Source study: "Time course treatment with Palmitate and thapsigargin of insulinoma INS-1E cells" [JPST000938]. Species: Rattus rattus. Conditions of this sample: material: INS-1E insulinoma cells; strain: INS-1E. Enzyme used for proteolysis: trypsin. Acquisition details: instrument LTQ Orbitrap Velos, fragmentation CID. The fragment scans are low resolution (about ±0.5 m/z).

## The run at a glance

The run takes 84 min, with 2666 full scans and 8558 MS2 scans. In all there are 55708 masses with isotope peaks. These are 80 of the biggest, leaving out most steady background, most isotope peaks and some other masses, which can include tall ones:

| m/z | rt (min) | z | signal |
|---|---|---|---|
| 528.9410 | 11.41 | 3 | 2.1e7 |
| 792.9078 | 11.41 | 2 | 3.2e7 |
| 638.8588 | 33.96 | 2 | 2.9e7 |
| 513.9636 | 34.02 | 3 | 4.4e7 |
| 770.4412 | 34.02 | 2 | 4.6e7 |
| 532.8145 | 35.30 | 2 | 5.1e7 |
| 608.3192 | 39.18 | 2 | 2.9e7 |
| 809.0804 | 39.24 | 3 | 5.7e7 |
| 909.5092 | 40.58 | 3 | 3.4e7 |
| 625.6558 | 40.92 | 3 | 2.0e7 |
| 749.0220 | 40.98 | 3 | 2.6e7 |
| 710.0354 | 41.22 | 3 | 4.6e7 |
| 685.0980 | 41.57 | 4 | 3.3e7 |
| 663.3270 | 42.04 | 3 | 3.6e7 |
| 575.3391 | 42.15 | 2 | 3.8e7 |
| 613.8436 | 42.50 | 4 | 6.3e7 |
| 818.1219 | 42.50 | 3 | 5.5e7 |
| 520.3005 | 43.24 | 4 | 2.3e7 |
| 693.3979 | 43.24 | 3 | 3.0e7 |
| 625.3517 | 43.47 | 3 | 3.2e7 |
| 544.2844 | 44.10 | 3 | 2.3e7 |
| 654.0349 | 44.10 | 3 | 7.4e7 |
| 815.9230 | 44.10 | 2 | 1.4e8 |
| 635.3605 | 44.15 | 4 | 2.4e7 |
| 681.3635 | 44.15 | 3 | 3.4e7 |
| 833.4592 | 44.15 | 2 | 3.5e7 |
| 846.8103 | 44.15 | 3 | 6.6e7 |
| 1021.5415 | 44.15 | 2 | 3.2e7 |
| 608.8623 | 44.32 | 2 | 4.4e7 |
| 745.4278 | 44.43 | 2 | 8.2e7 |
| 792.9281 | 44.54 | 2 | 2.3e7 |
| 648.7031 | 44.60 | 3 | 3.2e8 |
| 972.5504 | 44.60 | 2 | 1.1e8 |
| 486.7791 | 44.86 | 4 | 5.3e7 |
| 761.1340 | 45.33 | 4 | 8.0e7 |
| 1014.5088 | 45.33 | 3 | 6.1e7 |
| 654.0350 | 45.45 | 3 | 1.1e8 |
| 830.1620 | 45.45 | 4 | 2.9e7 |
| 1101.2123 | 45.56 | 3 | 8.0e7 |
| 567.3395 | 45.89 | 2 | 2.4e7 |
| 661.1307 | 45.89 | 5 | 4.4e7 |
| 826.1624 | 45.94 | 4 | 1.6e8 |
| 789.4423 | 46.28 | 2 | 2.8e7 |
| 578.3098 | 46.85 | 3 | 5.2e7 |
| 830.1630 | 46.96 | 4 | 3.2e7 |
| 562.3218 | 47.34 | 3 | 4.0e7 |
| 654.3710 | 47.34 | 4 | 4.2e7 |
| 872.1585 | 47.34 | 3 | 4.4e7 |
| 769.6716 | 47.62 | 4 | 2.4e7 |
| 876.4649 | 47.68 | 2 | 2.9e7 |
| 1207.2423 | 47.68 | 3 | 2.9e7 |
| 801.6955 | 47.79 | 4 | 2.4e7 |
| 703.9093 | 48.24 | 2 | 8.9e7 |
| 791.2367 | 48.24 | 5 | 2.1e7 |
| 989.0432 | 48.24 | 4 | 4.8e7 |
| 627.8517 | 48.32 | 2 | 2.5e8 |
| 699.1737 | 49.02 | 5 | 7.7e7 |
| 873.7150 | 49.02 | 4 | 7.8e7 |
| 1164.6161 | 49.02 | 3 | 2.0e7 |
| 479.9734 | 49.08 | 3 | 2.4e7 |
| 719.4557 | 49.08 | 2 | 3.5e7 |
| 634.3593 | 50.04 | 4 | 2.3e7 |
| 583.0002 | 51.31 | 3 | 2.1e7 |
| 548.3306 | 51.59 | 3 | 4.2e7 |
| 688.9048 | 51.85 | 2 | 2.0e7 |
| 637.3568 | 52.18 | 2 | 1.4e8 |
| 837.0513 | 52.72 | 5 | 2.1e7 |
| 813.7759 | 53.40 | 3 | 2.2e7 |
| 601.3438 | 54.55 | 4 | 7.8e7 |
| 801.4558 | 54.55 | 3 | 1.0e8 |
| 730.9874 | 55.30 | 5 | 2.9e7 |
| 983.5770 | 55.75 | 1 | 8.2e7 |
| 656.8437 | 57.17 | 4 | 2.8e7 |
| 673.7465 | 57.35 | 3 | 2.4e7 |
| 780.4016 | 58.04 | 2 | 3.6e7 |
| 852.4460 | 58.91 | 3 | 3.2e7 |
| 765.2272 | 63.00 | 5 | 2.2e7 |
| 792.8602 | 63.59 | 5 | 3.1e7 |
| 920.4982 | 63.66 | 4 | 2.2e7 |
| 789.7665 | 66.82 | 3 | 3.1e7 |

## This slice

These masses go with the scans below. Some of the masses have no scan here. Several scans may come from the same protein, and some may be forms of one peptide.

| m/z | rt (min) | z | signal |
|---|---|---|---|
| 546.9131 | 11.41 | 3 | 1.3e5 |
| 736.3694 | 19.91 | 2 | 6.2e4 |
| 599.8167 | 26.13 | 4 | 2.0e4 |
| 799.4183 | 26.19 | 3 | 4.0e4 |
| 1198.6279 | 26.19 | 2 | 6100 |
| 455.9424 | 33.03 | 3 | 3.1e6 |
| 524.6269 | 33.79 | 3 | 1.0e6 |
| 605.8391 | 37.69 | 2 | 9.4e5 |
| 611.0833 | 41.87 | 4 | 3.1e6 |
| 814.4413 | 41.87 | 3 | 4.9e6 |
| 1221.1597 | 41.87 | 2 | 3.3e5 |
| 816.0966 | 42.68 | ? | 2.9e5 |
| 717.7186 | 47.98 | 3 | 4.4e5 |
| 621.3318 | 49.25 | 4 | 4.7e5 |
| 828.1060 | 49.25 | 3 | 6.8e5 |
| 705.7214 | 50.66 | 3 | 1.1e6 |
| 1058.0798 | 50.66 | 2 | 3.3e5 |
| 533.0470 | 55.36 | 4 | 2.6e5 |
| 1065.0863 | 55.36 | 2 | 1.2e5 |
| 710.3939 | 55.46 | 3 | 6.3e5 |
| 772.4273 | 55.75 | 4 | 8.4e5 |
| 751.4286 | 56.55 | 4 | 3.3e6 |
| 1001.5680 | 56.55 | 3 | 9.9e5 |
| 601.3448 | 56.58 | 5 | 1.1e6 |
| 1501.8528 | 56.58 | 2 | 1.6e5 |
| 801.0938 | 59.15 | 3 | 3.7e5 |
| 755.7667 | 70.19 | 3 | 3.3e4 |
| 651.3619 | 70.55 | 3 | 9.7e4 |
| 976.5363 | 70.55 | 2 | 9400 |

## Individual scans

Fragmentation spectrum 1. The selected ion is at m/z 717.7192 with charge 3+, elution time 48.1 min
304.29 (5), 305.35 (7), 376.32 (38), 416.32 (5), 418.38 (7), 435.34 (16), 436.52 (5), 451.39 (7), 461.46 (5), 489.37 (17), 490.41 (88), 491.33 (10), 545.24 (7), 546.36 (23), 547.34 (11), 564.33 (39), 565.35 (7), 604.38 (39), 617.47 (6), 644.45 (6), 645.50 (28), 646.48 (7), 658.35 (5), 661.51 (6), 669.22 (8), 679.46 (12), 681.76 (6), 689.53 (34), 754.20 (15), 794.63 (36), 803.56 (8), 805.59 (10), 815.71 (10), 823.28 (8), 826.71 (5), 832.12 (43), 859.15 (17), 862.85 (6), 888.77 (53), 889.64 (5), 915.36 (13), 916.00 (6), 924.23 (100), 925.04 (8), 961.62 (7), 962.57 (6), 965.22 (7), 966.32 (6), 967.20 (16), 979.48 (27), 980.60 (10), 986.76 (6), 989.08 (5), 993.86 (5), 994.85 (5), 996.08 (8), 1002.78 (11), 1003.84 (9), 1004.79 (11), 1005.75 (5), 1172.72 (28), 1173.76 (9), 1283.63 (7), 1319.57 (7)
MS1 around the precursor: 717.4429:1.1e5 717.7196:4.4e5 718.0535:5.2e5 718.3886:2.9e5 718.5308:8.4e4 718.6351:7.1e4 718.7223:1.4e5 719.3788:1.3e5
Rank 1: [iTRAQ8plex]-ALGVAVGGGADGSRDELFR
Confidence in the match: 0.99
Fragment ions: y2-H2O (304.29); b1 (376.32); y3 (435.34); y3 iso1 (436.52); a2 (461.46); b2 (489.37); y8++ (490.41); b3 or y4-H2O (546.36); y4 (564.33); y4 iso1 (565.35); a4 (617.47); b4 (645.50); b4 iso1 (646.48); y5 (679.46); y15++ (754.20); b15++ (794.63); y16++ (803.56); b6 (815.71); y17++ (832.12); b16++ (859.15); y18++ (888.77); b17++ (915.36); y8-H2O (961.62); y8 (979.48); y8 iso1 (980.60); b9 (986.76); b18++ (989.08); b11 (1172.72); b11 iso1 (1173.76)

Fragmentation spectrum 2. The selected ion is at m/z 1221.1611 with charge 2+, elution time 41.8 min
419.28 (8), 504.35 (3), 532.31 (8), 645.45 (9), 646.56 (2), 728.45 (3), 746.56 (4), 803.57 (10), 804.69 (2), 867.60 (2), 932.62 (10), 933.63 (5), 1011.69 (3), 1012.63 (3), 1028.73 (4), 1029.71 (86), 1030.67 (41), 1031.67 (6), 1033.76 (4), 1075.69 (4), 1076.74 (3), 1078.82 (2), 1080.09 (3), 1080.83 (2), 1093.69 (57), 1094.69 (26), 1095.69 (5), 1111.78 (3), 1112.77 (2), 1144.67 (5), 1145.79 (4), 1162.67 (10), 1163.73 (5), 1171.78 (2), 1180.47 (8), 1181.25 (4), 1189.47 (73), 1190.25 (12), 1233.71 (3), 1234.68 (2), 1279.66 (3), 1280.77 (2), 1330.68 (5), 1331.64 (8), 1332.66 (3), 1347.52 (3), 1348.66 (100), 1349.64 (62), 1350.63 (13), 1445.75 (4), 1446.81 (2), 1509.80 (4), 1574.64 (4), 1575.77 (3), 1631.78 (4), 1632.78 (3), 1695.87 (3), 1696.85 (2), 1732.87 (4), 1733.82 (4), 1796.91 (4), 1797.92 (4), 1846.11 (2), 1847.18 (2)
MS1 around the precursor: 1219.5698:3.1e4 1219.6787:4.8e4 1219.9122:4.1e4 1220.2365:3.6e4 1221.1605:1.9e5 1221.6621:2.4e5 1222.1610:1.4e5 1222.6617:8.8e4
Rank 1: [iTRAQ8plex]-NLLTGETEADPEM[Oxidation]IK[iTRAQ8plex]R
Confidence in the match: 0.99
Fragment ions: b1 (419.28); a2 (504.35); b2 (532.31); b3 (645.45); b3 iso1 (646.56); b4-H2O (728.45); b4 (746.56); b5 (803.57); b5 iso1 (804.69); y4 (867.60); b6 (932.62); b6 iso1 (933.63); b7 (1033.76); y6-H2O (1075.69); y6 (1093.69); y6 iso1 (1094.69); b8-H2O (1144.67); b8-H2O iso1 (1145.79); b8 (1162.67); b8 iso1 (1163.73); b9 (1233.71); b9 iso1 (1234.68); y8 (1279.66); y8 iso1 (1280.77); b10-H2O (1330.68); b10-NH3 (1331.64); b10-NH3 iso1 (1332.66); b10 (1348.66); b10 iso1 (1349.64); b11 (1445.75); b11 iso1 (1446.81); y10 (1509.80); b12 (1574.64); b12 iso1 (1575.77); y12 (1695.87); y12 iso1 (1696.85); y13 (1796.91); y13 iso1 (1797.92)

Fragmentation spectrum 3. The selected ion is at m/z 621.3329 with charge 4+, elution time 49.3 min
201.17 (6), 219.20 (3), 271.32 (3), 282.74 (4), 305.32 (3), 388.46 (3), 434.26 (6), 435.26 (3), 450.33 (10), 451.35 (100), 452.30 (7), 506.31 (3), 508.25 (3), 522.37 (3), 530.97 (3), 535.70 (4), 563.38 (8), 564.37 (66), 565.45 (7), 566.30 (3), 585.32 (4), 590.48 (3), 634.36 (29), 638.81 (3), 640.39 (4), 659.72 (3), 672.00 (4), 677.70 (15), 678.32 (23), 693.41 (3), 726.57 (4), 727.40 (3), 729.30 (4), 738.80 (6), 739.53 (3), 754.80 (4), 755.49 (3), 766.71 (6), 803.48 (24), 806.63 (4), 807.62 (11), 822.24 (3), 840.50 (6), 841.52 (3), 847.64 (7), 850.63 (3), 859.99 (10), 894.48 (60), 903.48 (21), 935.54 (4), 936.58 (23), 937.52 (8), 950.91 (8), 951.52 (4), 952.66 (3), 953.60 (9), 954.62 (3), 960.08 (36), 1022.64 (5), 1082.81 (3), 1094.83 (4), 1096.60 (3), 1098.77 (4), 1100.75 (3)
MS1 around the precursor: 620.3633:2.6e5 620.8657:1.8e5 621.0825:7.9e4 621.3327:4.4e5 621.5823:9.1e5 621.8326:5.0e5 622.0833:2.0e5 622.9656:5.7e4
Rank 1: [iTRAQ8plex]-FNYM[Oxidation]AEREDELSLIK[iTRAQ8plex]
Confidence in the match: 0.90
Fragment ions: y1 (451.35); y2 (564.37); y2 iso1 (565.45); y3 (677.70); b3 (729.30); b10++ (803.48); b11++ (859.99); b12-H2O++ (894.48); b12++ (903.48); b13++ (960.08)

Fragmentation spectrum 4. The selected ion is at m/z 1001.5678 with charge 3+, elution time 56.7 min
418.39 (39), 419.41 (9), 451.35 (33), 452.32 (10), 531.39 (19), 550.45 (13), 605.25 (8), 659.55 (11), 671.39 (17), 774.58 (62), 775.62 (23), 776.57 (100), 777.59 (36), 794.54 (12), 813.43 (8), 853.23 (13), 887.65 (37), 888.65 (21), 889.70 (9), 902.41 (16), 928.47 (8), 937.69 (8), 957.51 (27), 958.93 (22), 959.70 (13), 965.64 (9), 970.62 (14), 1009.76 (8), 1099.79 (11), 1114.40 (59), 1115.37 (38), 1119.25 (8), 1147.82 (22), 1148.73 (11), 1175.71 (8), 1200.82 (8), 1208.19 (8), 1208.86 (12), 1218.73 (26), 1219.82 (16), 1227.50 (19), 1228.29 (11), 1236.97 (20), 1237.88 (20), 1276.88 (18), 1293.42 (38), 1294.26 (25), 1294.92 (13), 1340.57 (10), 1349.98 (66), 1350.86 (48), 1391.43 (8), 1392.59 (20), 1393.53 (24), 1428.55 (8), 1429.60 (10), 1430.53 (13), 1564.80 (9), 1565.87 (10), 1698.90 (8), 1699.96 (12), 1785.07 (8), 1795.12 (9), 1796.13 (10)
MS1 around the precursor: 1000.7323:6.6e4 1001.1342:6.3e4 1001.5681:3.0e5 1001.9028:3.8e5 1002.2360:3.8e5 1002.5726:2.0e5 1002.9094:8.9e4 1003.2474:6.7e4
Rank 1: [iTRAQ8plex]-ILGADLIFAC[Carbamidomethyl]GETEK[iTRAQ8plex]PEVK[iTRAQ8plex]
Confidence in the match: 0.99
Fragment ions: b1 (418.39); b1 iso1 (419.41); y1 (451.35); y1 iso1 (452.32); b2 (531.39); y2 (550.45); y5++ (605.25); b4 (659.55); b5 (774.58); b5 iso1 (775.62); y4 (776.57); y4 iso1 (777.59); y9++ (813.43); b6 (887.65); b6 iso1 (888.65); y11++ (928.47); b15++ (1114.40); b8 (1147.82); b8 iso1 (1148.73); b9-H2O (1200.82); y16++ (1208.19); y5 (1208.86); b17++ (1227.50); y17++ (1236.97); b18++ (1276.88); y18++ (1293.42); b12 (1564.80); b12 iso1 (1565.87); y10 (1785.07); b14 (1795.12); b14 iso1 (1796.13)

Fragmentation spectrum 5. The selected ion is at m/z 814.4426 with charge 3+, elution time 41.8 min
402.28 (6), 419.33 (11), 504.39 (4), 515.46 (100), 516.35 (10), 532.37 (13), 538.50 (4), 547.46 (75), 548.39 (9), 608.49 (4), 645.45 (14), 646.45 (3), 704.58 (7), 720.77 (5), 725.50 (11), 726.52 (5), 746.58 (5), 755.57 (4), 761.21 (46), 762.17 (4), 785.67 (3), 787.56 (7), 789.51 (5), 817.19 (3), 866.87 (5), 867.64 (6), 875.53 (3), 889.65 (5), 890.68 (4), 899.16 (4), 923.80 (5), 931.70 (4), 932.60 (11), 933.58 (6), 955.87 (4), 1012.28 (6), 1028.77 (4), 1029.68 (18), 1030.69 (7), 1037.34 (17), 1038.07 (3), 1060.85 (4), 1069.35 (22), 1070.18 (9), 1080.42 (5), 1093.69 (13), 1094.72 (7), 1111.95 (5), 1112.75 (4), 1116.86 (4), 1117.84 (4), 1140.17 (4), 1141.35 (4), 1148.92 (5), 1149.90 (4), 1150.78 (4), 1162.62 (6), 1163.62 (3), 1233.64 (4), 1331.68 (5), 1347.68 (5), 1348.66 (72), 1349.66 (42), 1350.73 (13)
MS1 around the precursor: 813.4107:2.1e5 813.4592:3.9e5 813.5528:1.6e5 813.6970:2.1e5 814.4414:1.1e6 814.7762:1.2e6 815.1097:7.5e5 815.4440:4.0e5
The same neutral mass as scan 2, at another charge and at about the same time. The peaks in common include that scan's b2, b3, b6, b8, b9, b10, y4 and y6.
Rank 1: [iTRAQ8plex]-NLLTGETEADPEM[Oxidation]IK[iTRAQ8plex]R
Confidence in the match: 0.99
Fragment ions: b1 (419.33); a2 (504.39); b2 (532.37); b3 (645.45); b3 iso1 (646.45); y10++ (755.57); y4 (867.64); y13++ (899.16); b6 (932.60); b6 iso1 (933.58); y15++ (1012.28); y6 (1093.69); y6 iso1 (1094.72); b8 (1162.62); b8 iso1 (1163.62); b9 (1233.64); b10-NH3 (1331.68); b10 (1348.66); b10 iso1 (1349.66)

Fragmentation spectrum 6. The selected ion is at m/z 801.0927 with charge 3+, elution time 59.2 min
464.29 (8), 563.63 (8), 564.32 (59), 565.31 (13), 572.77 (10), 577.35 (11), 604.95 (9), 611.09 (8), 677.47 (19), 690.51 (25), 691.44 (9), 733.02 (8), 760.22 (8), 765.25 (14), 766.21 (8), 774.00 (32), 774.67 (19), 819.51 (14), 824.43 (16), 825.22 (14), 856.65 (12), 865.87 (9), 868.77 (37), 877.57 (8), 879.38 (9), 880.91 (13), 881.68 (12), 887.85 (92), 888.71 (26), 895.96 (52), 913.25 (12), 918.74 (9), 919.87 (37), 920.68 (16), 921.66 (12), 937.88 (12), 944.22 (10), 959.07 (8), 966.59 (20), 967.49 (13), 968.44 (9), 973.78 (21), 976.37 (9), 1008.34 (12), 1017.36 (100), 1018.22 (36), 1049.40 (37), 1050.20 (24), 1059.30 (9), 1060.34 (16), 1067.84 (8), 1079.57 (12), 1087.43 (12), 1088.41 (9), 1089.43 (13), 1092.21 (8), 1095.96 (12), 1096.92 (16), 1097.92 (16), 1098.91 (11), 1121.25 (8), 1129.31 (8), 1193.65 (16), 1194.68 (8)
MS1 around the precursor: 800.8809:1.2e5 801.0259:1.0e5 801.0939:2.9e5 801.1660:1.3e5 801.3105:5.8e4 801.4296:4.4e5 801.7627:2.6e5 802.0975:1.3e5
Rank 1: [iTRAQ8plex]-SGDLLM[Oxidation]RDNLFEIITTSR
Confidence in the match: 0.99
Fragment ions: y4 (464.29); b3 (564.32); b3 iso1 (565.31); y5 (577.35); b8++ (604.95); b4 (677.47); y6 (690.51); y6 iso1 (691.44); y12++ (733.02); y7 (819.51); b12++ (856.65); b13++ (913.25); y15++ (919.87); y8 (966.59); y8 iso1 (967.49); y9 (1079.57); y10 (1193.65); y10 iso1 (1194.68)

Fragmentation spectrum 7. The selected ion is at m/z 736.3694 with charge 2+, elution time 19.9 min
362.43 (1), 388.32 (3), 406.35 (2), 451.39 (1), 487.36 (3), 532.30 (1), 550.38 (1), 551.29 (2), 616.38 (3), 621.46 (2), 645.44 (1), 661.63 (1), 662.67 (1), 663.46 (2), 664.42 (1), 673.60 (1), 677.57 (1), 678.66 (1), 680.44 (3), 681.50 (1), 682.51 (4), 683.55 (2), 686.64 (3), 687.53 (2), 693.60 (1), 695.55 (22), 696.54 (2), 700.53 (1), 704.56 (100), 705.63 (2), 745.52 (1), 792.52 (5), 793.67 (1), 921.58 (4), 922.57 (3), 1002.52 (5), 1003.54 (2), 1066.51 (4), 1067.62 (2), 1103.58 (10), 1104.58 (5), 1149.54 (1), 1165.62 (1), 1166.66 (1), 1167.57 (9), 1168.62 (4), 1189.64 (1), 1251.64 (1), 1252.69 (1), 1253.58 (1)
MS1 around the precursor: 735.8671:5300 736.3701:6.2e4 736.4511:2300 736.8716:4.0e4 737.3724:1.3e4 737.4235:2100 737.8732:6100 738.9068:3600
Rank 1: [iTRAQ8plex]-TGSLEEM[Oxidation]TQR
Confidence in the match: 0.90
Fragment ions: y4 (551.29); b4 (663.46); b4 iso1 (664.42); y5 (680.44); y5 iso1 (681.50); b5 (792.52); b5 iso1 (793.67); b6 (921.58); y9 (1066.51); y9 iso1 (1067.62)

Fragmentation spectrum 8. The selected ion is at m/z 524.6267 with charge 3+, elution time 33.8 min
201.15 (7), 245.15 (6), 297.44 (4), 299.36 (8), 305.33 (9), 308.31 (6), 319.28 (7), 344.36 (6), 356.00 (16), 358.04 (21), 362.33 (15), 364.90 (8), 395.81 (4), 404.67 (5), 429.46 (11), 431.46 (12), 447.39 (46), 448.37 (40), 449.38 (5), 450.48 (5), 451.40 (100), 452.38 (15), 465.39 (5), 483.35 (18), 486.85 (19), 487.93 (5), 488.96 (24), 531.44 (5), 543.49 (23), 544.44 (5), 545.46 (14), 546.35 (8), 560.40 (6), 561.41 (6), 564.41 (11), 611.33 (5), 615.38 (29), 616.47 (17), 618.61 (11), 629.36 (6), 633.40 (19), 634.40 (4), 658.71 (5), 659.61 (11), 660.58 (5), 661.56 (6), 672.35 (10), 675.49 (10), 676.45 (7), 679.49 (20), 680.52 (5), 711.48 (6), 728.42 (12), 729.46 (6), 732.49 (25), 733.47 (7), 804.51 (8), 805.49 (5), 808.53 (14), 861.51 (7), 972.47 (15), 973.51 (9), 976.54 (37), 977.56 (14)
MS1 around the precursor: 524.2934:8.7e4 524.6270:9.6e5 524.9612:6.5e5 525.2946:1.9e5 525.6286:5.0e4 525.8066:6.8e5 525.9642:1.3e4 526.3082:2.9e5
Rank 1: [iTRAQ8plex]-FFDM[Oxidation]FLK[iTRAQ8plex]
Confidence in the match: 0.99
Fragment ions: b4++ (431.46); y1 (451.40); y2 (564.41); y3 (711.48); b4 (861.51)

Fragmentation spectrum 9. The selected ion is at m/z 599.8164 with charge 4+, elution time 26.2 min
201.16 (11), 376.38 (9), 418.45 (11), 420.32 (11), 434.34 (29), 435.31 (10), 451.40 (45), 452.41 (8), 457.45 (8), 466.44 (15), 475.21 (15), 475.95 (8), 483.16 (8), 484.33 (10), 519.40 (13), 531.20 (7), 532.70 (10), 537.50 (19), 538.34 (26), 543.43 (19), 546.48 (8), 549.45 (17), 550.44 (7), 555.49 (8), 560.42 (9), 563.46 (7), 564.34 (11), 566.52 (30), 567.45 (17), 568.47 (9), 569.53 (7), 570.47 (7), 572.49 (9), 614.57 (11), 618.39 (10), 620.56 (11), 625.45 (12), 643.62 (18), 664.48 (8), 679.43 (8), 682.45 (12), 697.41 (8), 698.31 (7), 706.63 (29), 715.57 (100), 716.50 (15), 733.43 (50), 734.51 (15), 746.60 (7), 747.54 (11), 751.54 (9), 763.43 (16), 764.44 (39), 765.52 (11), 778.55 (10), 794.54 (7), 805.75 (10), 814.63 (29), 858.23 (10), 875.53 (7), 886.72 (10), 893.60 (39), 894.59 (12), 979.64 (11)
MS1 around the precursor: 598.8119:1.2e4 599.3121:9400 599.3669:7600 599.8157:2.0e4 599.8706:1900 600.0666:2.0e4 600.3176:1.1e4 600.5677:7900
Rank 1: [iTRAQ8plex]-IAEDPSRDGPSPTSGSSK[iTRAQ8plex]
Confidence in the match: 0.99
Fragment ions: b1 (418.45); y1-NH3 (434.34); y1-NH3 iso1 (435.31); y1 (451.40); y1 iso1 (452.41); y7++ (484.33); b7++ (537.50); y2 (538.34); b3 (618.39); y3 (625.45); y4-H2O (664.48); y4 (682.45); b11++ (715.57); b4 (733.43); b4 iso1 (734.51); b13++ (814.63); b14++ (858.23); b15++ (886.72)

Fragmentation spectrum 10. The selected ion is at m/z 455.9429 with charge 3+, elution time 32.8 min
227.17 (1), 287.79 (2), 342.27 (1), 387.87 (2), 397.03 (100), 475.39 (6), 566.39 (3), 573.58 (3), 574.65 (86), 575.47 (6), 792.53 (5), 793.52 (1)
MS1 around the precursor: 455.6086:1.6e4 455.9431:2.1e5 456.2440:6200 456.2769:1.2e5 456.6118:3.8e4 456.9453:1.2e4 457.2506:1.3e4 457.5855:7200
Rank 1: [iTRAQ8plex]-GLVPEDK[iTRAQ8plex]
Confidence in the match: 0.75
Fragment ions: y4++ (397.03); b2 (475.39); y2 (566.39); b3 (574.65); b3 iso1 (575.47); y4 (792.53); y4 iso1 (793.52)

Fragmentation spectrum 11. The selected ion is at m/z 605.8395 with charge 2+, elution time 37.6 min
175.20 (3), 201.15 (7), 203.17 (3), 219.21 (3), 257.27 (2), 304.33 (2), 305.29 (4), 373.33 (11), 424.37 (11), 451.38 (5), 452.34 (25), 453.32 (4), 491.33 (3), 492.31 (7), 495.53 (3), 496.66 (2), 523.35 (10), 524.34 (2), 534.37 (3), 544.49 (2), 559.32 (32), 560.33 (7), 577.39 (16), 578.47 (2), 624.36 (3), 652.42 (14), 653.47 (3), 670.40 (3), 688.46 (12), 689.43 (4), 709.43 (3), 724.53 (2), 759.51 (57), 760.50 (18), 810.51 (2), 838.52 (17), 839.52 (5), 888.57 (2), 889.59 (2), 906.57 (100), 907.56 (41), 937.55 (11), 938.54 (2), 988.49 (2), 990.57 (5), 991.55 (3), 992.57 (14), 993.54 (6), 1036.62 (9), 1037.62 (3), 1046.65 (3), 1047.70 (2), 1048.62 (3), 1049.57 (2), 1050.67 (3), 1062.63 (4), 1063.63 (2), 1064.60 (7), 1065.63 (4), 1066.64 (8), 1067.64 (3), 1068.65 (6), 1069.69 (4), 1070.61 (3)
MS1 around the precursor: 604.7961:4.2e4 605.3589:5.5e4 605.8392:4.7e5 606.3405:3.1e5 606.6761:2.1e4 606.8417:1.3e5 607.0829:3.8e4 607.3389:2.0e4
Rank 1: [iTRAQ8plex]-FAEGEVVR
Confidence in the match: 0.99
Fragment ions: y1 (175.20); y2-NH3 (257.27); y3 (373.33); a1 (424.37); b1 (452.34); b1 iso1 (453.32); b2 (523.35); b2 iso1 (524.34); y5 (559.32); y5 iso1 (560.33); a3 (624.36); b3 (652.42); b3 iso1 (653.47); y6-H2O (670.40); y6 (688.46); y6 iso1 (689.43); b4 (709.43); y7 (759.51); y7 iso1 (760.50); a5 (810.51); b5 (838.52); b5 iso1 (839.52); b6 (937.55); b6 iso1 (938.54); b7 (1036.62); b7 iso1 (1037.62)

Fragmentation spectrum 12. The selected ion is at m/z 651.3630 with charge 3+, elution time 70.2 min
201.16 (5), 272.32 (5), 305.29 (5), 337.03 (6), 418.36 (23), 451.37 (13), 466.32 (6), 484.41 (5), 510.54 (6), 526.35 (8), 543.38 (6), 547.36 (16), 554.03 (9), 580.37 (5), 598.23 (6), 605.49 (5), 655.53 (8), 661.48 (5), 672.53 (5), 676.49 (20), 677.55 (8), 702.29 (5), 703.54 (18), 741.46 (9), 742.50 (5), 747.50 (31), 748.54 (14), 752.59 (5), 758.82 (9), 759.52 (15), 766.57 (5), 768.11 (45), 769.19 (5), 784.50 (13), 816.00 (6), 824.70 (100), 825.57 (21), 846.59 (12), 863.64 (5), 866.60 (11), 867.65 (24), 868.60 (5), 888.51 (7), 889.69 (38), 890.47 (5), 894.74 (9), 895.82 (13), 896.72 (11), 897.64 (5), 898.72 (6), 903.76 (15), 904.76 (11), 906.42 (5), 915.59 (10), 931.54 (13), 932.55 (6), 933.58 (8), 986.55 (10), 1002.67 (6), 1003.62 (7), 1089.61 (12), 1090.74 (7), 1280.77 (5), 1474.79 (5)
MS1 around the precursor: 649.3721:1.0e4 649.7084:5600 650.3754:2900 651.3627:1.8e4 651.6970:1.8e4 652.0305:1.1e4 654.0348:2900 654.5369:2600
Rank 1: [iTRAQ8plex]-IEEAVSAFEELVRR
Confidence in the match: 0.99
Fragment ions: y4++ (272.32); b1 (418.36); y8++ (510.54); y4-NH3 (526.35); y4 (543.38); b2 (547.36); y9++ (554.03); y5-NH3 (655.53); y5 (672.53); b3 (676.49); b3 iso1 (677.55); y12++ (703.54); b4 (747.50); b4 iso1 (748.54); y13++ (768.11); y6-NH3 (784.50); b5 (846.59); b13++ (889.69); b6-H2O (915.59); y7-NH3 (931.54); y7-NH3 iso1 (932.55); b6 (933.58); b7-H2O (986.55); y8-NH3 (1002.67); y9-NH3 (1089.61); y9-NH3 iso1 (1090.74); b9 (1280.77)

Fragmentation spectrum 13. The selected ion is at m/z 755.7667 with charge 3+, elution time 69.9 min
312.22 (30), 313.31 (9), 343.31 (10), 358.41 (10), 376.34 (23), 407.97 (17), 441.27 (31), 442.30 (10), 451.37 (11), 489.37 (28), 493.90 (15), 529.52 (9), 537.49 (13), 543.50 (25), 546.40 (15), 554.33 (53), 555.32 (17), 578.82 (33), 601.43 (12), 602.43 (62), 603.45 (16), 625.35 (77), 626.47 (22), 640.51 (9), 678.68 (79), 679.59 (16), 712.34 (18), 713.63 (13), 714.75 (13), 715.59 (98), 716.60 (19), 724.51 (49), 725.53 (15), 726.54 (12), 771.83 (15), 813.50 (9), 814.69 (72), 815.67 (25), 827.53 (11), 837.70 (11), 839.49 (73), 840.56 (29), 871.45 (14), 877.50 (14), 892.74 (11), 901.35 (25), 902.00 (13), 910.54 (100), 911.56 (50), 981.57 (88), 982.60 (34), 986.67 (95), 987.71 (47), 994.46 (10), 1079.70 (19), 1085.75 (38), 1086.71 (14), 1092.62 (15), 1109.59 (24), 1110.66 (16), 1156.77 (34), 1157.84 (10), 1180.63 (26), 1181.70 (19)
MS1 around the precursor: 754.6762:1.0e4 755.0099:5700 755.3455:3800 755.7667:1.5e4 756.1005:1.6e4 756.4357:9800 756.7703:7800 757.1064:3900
Rank 1: [iTRAQ8plex]-ALLLVGDVAQAADVAIEHR
Confidence in the match: 0.99
Fragment ions: y2 (312.22); b1 (376.34); y3 (441.27); y3 iso1 (442.30); b2 (489.37); y4 (554.33); b9++ (578.82); b3 (602.43); b3 iso1 (603.45); y5 (625.35); y5 iso1 (626.47); y12++ (640.51); b11++ (678.68); b4 (715.59); b4 iso1 (716.60); y6 (724.51); y6 iso1 (725.53); b13++ (771.83); b5 (814.69); b5 iso1 (815.67); y7 (839.49); y7 iso1 (840.56); y8 (910.54); y8 iso1 (911.56); y9 (981.57); y9 iso1 (982.60); b7 (986.67); b7 iso1 (987.71); b8 (1085.75); b8 iso1 (1086.71); y10-NH3 (1092.62); y10 (1109.59); y10 iso1 (1110.66); b9 (1156.77); b9 iso1 (1157.84); y11 (1180.63); y11 iso1 (1181.70)

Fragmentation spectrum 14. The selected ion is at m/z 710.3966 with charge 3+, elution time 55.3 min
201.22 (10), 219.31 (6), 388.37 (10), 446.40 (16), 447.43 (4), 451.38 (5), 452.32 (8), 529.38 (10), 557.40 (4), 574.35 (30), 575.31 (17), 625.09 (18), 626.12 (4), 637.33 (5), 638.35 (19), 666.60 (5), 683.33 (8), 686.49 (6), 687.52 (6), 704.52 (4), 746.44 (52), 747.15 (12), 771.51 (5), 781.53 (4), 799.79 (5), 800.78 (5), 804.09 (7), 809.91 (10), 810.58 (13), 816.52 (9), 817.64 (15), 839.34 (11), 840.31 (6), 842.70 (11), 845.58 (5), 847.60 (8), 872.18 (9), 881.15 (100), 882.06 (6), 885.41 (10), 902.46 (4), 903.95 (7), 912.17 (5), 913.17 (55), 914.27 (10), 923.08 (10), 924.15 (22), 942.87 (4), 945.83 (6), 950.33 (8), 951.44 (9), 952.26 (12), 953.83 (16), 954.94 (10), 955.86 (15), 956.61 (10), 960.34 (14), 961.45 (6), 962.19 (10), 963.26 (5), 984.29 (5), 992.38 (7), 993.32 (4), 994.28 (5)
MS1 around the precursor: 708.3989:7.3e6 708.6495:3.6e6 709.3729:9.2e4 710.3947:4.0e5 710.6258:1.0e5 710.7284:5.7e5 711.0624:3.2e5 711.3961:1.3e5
Rank 1: [iTRAQ8plex]-M[Oxidation]ADLEK[iTRAQ8plex]LEEALSR
Confidence in the match: 0.99
Fragment ions: y4 (446.40); y4 iso1 (447.43); b1 (452.32); y5-H2O (557.40); b3 (638.35); y10++ (746.44); y11++ (804.09); y7 (817.64); y12++ (839.34); b9++ (842.70)

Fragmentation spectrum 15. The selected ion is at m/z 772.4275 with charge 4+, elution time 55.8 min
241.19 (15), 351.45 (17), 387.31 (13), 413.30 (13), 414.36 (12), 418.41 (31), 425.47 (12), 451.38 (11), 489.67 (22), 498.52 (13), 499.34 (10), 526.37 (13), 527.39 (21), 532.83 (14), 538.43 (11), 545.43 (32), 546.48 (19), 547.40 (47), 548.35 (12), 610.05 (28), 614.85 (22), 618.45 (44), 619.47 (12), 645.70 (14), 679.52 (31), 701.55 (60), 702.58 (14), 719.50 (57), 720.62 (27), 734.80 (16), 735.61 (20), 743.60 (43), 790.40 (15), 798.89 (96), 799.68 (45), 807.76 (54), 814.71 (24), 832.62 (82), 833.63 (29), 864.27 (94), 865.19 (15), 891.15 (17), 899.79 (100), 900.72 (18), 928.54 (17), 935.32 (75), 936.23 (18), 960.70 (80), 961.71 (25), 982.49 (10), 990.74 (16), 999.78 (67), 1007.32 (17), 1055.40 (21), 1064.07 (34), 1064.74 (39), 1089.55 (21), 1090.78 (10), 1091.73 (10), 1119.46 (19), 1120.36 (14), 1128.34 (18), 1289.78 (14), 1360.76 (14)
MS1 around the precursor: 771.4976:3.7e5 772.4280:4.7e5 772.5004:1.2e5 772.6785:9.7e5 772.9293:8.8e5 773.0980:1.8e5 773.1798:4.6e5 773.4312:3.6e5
Rank 1: [iTRAQ8plex]-LEATLQEEAAIQQEHLEELK[iTRAQ8plex]R
Confidence in the match: 0.99
Fragment ions: b1 (418.41); y4++ (425.47); b7++ (545.43); b2 (547.40); b2 iso1 (548.35); b8++ (610.05); b3 (618.45); b3 iso1 (619.47); y8++ (679.52); b4-H2O (701.55); b4 (719.50); y3 (720.62); y9++ (743.60); y17+++ (790.40); y10++ (807.76); b5 (832.62); b5 iso1 (833.63); y11++ (864.27); y12++ (899.79); y13++ (935.32); b6 (960.70); b6 iso1 (961.71); y14++ (999.78); b16++ or y15-H2O++ (1055.40); y15++ (1064.07); y6 (1091.73); y16++ (1128.34); b9 (1289.78); b10 (1360.76)

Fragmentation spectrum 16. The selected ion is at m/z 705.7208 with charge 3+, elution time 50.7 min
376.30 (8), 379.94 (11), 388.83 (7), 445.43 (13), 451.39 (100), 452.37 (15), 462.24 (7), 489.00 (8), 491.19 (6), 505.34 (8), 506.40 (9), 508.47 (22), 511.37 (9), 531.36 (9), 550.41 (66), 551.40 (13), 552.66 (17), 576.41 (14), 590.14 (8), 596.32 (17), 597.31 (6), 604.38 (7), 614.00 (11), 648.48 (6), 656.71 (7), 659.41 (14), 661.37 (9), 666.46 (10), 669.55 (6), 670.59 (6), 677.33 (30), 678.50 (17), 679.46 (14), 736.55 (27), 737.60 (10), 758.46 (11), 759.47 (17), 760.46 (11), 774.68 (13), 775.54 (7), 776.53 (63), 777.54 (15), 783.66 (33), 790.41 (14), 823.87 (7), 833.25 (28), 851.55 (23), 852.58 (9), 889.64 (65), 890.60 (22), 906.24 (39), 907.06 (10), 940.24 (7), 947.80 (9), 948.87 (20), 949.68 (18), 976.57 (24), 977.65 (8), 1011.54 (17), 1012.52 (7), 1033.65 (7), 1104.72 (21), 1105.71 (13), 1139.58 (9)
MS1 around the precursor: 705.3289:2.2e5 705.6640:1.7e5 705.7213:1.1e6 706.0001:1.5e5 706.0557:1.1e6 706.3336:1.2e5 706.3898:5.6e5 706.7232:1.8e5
Rank 1: [iTRAQ8plex]-SLATVLSGAC[Carbamidomethyl]DGEVK[iTRAQ8plex]
Confidence in the match: 0.99
Fragment ions: b5++ (388.83); y1 (451.39); y1 iso1 (452.37); b7++ (489.00); b2 (505.34); y6++ (506.40); b8-H2O++ (508.47); y2 (550.41); y2 iso1 (551.40); b3 (576.41); y9++ (614.00); b4-H2O (659.41); y10-H2O++ or y3-H2O (661.37); b4 (677.33); b4 iso1 (678.50); y3 (679.46); y4 (736.55); y4 iso1 (737.60); b13-H2O++ (774.68); b5 (776.53); b5 iso1 (777.54); b13++ (783.66); b14-H2O++ (823.87); b14++ (833.25); y5 (851.55); y5 iso1 (852.58); b6 (889.64); b6 iso1 (890.60); b7 (976.57); b7 iso1 (977.65); y6 (1011.54); y6 iso1 (1012.52); b8 (1033.65); b9 (1104.72); b9 iso1 (1105.71); y8 (1139.58)

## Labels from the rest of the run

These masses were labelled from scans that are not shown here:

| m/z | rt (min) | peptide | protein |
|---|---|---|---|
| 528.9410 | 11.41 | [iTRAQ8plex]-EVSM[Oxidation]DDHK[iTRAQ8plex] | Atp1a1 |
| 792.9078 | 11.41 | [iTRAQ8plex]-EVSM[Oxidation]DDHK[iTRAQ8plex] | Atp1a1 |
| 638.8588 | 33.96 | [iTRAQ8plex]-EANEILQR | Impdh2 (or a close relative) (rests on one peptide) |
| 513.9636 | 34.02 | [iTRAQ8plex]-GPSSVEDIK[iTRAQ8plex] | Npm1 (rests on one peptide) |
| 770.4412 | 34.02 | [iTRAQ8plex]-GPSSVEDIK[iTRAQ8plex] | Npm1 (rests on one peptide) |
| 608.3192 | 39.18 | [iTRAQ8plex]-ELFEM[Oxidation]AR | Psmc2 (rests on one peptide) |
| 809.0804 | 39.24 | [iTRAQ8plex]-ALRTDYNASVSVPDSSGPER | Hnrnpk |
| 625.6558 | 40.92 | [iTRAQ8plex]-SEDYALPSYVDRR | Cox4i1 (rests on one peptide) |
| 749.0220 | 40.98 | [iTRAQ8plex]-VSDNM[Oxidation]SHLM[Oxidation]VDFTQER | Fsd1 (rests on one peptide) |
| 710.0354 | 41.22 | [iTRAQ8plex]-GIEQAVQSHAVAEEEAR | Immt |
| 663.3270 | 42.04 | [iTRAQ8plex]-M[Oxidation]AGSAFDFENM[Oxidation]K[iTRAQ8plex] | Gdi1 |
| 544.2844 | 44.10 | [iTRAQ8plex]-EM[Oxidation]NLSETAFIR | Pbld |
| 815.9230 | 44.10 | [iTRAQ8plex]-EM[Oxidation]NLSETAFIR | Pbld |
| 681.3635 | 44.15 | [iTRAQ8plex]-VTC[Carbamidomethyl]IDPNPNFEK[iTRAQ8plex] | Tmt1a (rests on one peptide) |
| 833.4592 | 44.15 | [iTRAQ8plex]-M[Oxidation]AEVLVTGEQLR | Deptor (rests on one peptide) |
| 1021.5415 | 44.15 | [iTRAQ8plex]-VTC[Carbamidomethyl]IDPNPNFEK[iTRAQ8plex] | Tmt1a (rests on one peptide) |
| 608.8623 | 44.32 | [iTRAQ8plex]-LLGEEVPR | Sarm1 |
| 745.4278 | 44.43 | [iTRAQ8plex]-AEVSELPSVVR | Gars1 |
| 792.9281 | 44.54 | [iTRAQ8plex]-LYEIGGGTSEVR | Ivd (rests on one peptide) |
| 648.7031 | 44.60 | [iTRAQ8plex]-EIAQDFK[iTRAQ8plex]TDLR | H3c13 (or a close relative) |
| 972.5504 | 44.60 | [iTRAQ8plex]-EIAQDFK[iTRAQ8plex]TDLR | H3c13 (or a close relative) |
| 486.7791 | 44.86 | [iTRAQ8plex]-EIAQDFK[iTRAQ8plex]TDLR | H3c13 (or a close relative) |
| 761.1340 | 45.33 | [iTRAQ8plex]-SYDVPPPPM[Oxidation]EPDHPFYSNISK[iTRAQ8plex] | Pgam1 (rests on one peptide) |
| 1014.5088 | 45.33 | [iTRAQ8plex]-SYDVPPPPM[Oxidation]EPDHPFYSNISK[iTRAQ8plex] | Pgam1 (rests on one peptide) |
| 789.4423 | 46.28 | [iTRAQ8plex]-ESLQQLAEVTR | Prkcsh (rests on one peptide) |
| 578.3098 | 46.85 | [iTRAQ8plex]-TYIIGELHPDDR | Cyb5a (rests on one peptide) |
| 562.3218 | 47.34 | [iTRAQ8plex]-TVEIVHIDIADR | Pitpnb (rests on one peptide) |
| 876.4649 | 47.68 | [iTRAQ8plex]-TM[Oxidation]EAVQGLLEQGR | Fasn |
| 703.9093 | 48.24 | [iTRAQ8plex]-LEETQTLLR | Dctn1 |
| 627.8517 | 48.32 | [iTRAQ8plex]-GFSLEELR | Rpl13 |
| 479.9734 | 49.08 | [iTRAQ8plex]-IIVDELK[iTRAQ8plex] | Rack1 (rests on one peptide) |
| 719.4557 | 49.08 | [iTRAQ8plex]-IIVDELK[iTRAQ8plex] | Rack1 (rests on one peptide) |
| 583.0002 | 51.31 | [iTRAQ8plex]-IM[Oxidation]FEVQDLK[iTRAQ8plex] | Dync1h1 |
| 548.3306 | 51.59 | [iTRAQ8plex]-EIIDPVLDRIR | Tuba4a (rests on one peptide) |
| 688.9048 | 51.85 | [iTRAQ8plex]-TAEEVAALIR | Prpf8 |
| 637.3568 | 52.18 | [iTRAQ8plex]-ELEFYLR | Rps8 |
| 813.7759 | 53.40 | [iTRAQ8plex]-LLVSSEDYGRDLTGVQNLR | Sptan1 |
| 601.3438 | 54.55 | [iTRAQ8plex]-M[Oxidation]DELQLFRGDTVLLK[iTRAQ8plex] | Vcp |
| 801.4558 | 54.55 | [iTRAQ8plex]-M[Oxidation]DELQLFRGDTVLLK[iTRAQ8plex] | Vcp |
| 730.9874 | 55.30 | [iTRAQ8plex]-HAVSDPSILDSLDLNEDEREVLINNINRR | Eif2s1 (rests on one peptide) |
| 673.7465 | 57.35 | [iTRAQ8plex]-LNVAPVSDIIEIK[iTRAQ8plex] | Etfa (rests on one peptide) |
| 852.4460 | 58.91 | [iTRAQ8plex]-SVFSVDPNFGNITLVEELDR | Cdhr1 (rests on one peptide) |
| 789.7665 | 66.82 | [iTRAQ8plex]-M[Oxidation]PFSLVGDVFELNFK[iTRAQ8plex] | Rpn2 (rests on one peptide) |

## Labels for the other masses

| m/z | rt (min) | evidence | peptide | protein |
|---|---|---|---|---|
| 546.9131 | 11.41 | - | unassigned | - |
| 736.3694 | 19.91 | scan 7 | [iTRAQ8plex]-TGSLEEM[Oxidation]TQR | Macf1 |
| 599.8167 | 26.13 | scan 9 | [iTRAQ8plex]-IAEDPSRDGPSPTSGSSK[iTRAQ8plex] | Ryr2 |
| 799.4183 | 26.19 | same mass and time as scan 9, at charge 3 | [iTRAQ8plex]-IAEDPSRDGPSPTSGSSK[iTRAQ8plex] | Ryr2 |
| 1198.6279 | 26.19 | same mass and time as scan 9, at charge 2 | [iTRAQ8plex]-IAEDPSRDGPSPTSGSSK[iTRAQ8plex] | Ryr2 |
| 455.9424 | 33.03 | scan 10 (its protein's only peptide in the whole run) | [iTRAQ8plex]-GLVPEDK[iTRAQ8plex] (uncertain) | Ubfd1, if the peptide is right (rests on one peptide) |
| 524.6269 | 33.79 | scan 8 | [iTRAQ8plex]-FFDM[Oxidation]FLK[iTRAQ8plex] | Ryr2 (or a close relative) |
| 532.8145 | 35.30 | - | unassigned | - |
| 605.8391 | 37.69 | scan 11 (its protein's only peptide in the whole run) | [iTRAQ8plex]-FAEGEVVR | Lbr (rests on one peptide) |
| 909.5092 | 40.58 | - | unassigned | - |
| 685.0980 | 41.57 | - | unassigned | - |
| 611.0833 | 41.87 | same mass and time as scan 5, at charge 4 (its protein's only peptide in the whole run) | [iTRAQ8plex]-NLLTGETEADPEM[Oxidation]IK[iTRAQ8plex]R | Clptm1 (rests on one peptide) |
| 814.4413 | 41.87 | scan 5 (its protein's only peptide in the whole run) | [iTRAQ8plex]-NLLTGETEADPEM[Oxidation]IK[iTRAQ8plex]R | Clptm1 (rests on one peptide) |
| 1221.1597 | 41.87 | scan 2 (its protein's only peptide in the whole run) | [iTRAQ8plex]-NLLTGETEADPEM[Oxidation]IK[iTRAQ8plex]R | Clptm1 (rests on one peptide) |
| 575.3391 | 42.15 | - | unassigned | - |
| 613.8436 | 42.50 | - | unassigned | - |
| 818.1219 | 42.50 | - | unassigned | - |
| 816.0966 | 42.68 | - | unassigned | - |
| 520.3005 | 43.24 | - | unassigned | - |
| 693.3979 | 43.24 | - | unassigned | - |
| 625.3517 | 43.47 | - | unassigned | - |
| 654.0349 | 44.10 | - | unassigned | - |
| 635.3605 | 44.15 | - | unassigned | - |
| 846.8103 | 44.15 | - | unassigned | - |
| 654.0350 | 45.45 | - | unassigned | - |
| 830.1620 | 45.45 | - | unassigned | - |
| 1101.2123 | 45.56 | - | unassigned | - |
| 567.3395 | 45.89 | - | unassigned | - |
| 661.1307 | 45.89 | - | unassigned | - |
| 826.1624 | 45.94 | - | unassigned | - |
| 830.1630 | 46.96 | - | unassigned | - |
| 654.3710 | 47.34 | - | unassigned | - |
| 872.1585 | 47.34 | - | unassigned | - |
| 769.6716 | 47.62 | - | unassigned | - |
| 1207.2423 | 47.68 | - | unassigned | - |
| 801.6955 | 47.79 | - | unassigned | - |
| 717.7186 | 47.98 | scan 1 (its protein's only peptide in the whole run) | [iTRAQ8plex]-ALGVAVGGGADGSRDELFR | Stx18 (rests on one peptide) |
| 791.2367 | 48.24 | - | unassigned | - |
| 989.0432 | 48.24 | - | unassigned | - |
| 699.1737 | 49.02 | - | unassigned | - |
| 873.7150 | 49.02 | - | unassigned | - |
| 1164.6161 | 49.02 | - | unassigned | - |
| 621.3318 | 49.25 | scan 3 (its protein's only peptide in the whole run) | [iTRAQ8plex]-FNYM[Oxidation]AEREDELSLIK[iTRAQ8plex] | Nck1 (rests on one peptide) |
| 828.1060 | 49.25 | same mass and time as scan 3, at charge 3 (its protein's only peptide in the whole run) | [iTRAQ8plex]-FNYM[Oxidation]AEREDELSLIK[iTRAQ8plex] | Nck1 (rests on one peptide) |
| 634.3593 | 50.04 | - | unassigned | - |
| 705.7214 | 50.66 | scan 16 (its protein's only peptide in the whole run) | [iTRAQ8plex]-SLATVLSGAC[Carbamidomethyl]DGEVK[iTRAQ8plex] | Dcaf13 (rests on one peptide) |
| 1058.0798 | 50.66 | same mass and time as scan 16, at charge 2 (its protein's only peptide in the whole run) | [iTRAQ8plex]-SLATVLSGAC[Carbamidomethyl]DGEVK[iTRAQ8plex] | Dcaf13 (rests on one peptide) |
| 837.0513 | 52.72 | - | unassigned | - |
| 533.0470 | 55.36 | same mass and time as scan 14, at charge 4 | [iTRAQ8plex]-M[Oxidation]ADLEK[iTRAQ8plex]LEEALSR | Luzp1 |
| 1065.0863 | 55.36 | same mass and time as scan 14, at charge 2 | [iTRAQ8plex]-M[Oxidation]ADLEK[iTRAQ8plex]LEEALSR | Luzp1 |
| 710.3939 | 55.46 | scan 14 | [iTRAQ8plex]-M[Oxidation]ADLEK[iTRAQ8plex]LEEALSR | Luzp1 |
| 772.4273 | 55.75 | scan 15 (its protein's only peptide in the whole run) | [iTRAQ8plex]-LEATLQEEAAIQQEHLEELK[iTRAQ8plex]R | Letm1 (rests on one peptide) |
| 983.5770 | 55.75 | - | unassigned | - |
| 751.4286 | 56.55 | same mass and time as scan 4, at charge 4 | [iTRAQ8plex]-ILGADLIFAC[Carbamidomethyl]GETEK[iTRAQ8plex]PEVK[iTRAQ8plex] | Macf1 |
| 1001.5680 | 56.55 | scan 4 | [iTRAQ8plex]-ILGADLIFAC[Carbamidomethyl]GETEK[iTRAQ8plex]PEVK[iTRAQ8plex] | Macf1 |
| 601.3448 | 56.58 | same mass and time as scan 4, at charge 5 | [iTRAQ8plex]-ILGADLIFAC[Carbamidomethyl]GETEK[iTRAQ8plex]PEVK[iTRAQ8plex] | Macf1 |
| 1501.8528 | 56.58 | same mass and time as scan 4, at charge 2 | [iTRAQ8plex]-ILGADLIFAC[Carbamidomethyl]GETEK[iTRAQ8plex]PEVK[iTRAQ8plex] | Macf1 |
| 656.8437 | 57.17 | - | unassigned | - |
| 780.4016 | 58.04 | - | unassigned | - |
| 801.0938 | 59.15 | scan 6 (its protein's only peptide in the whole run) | [iTRAQ8plex]-SGDLLM[Oxidation]RDNLFEIITTSR | Plekha2 (rests on one peptide) |
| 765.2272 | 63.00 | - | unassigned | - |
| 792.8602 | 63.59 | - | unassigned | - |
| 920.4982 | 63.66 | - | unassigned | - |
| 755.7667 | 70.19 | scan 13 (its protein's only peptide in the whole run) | [iTRAQ8plex]-ALLLVGDVAQAADVAIEHR | Vps16 (rests on one peptide) |
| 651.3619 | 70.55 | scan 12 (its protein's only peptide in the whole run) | [iTRAQ8plex]-IEEAVSAFEELVRR | Asph (rests on one peptide) |
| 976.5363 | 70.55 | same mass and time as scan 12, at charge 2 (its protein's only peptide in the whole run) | [iTRAQ8plex]-IEEAVSAFEELVRR | Asph (rests on one peptide) |

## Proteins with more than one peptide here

- Scans 4 and 7: 2 peptides of Microtubule-actin cross-linking factor 1 (Macf1, D3ZHV2, Rattus norvegicus). These scans cover residues 2940-2949 and 4108-4126 of its 5430 residues.
- Scans 8 and 9: 2 peptides of Ryanodine receptor 2 (Ryr2, B0LPN4, Rattus norvegicus). These scans cover residues 2345-2362 and 4004-4010 of its 4955 residues. 1 of the peptides could also come from a close relative.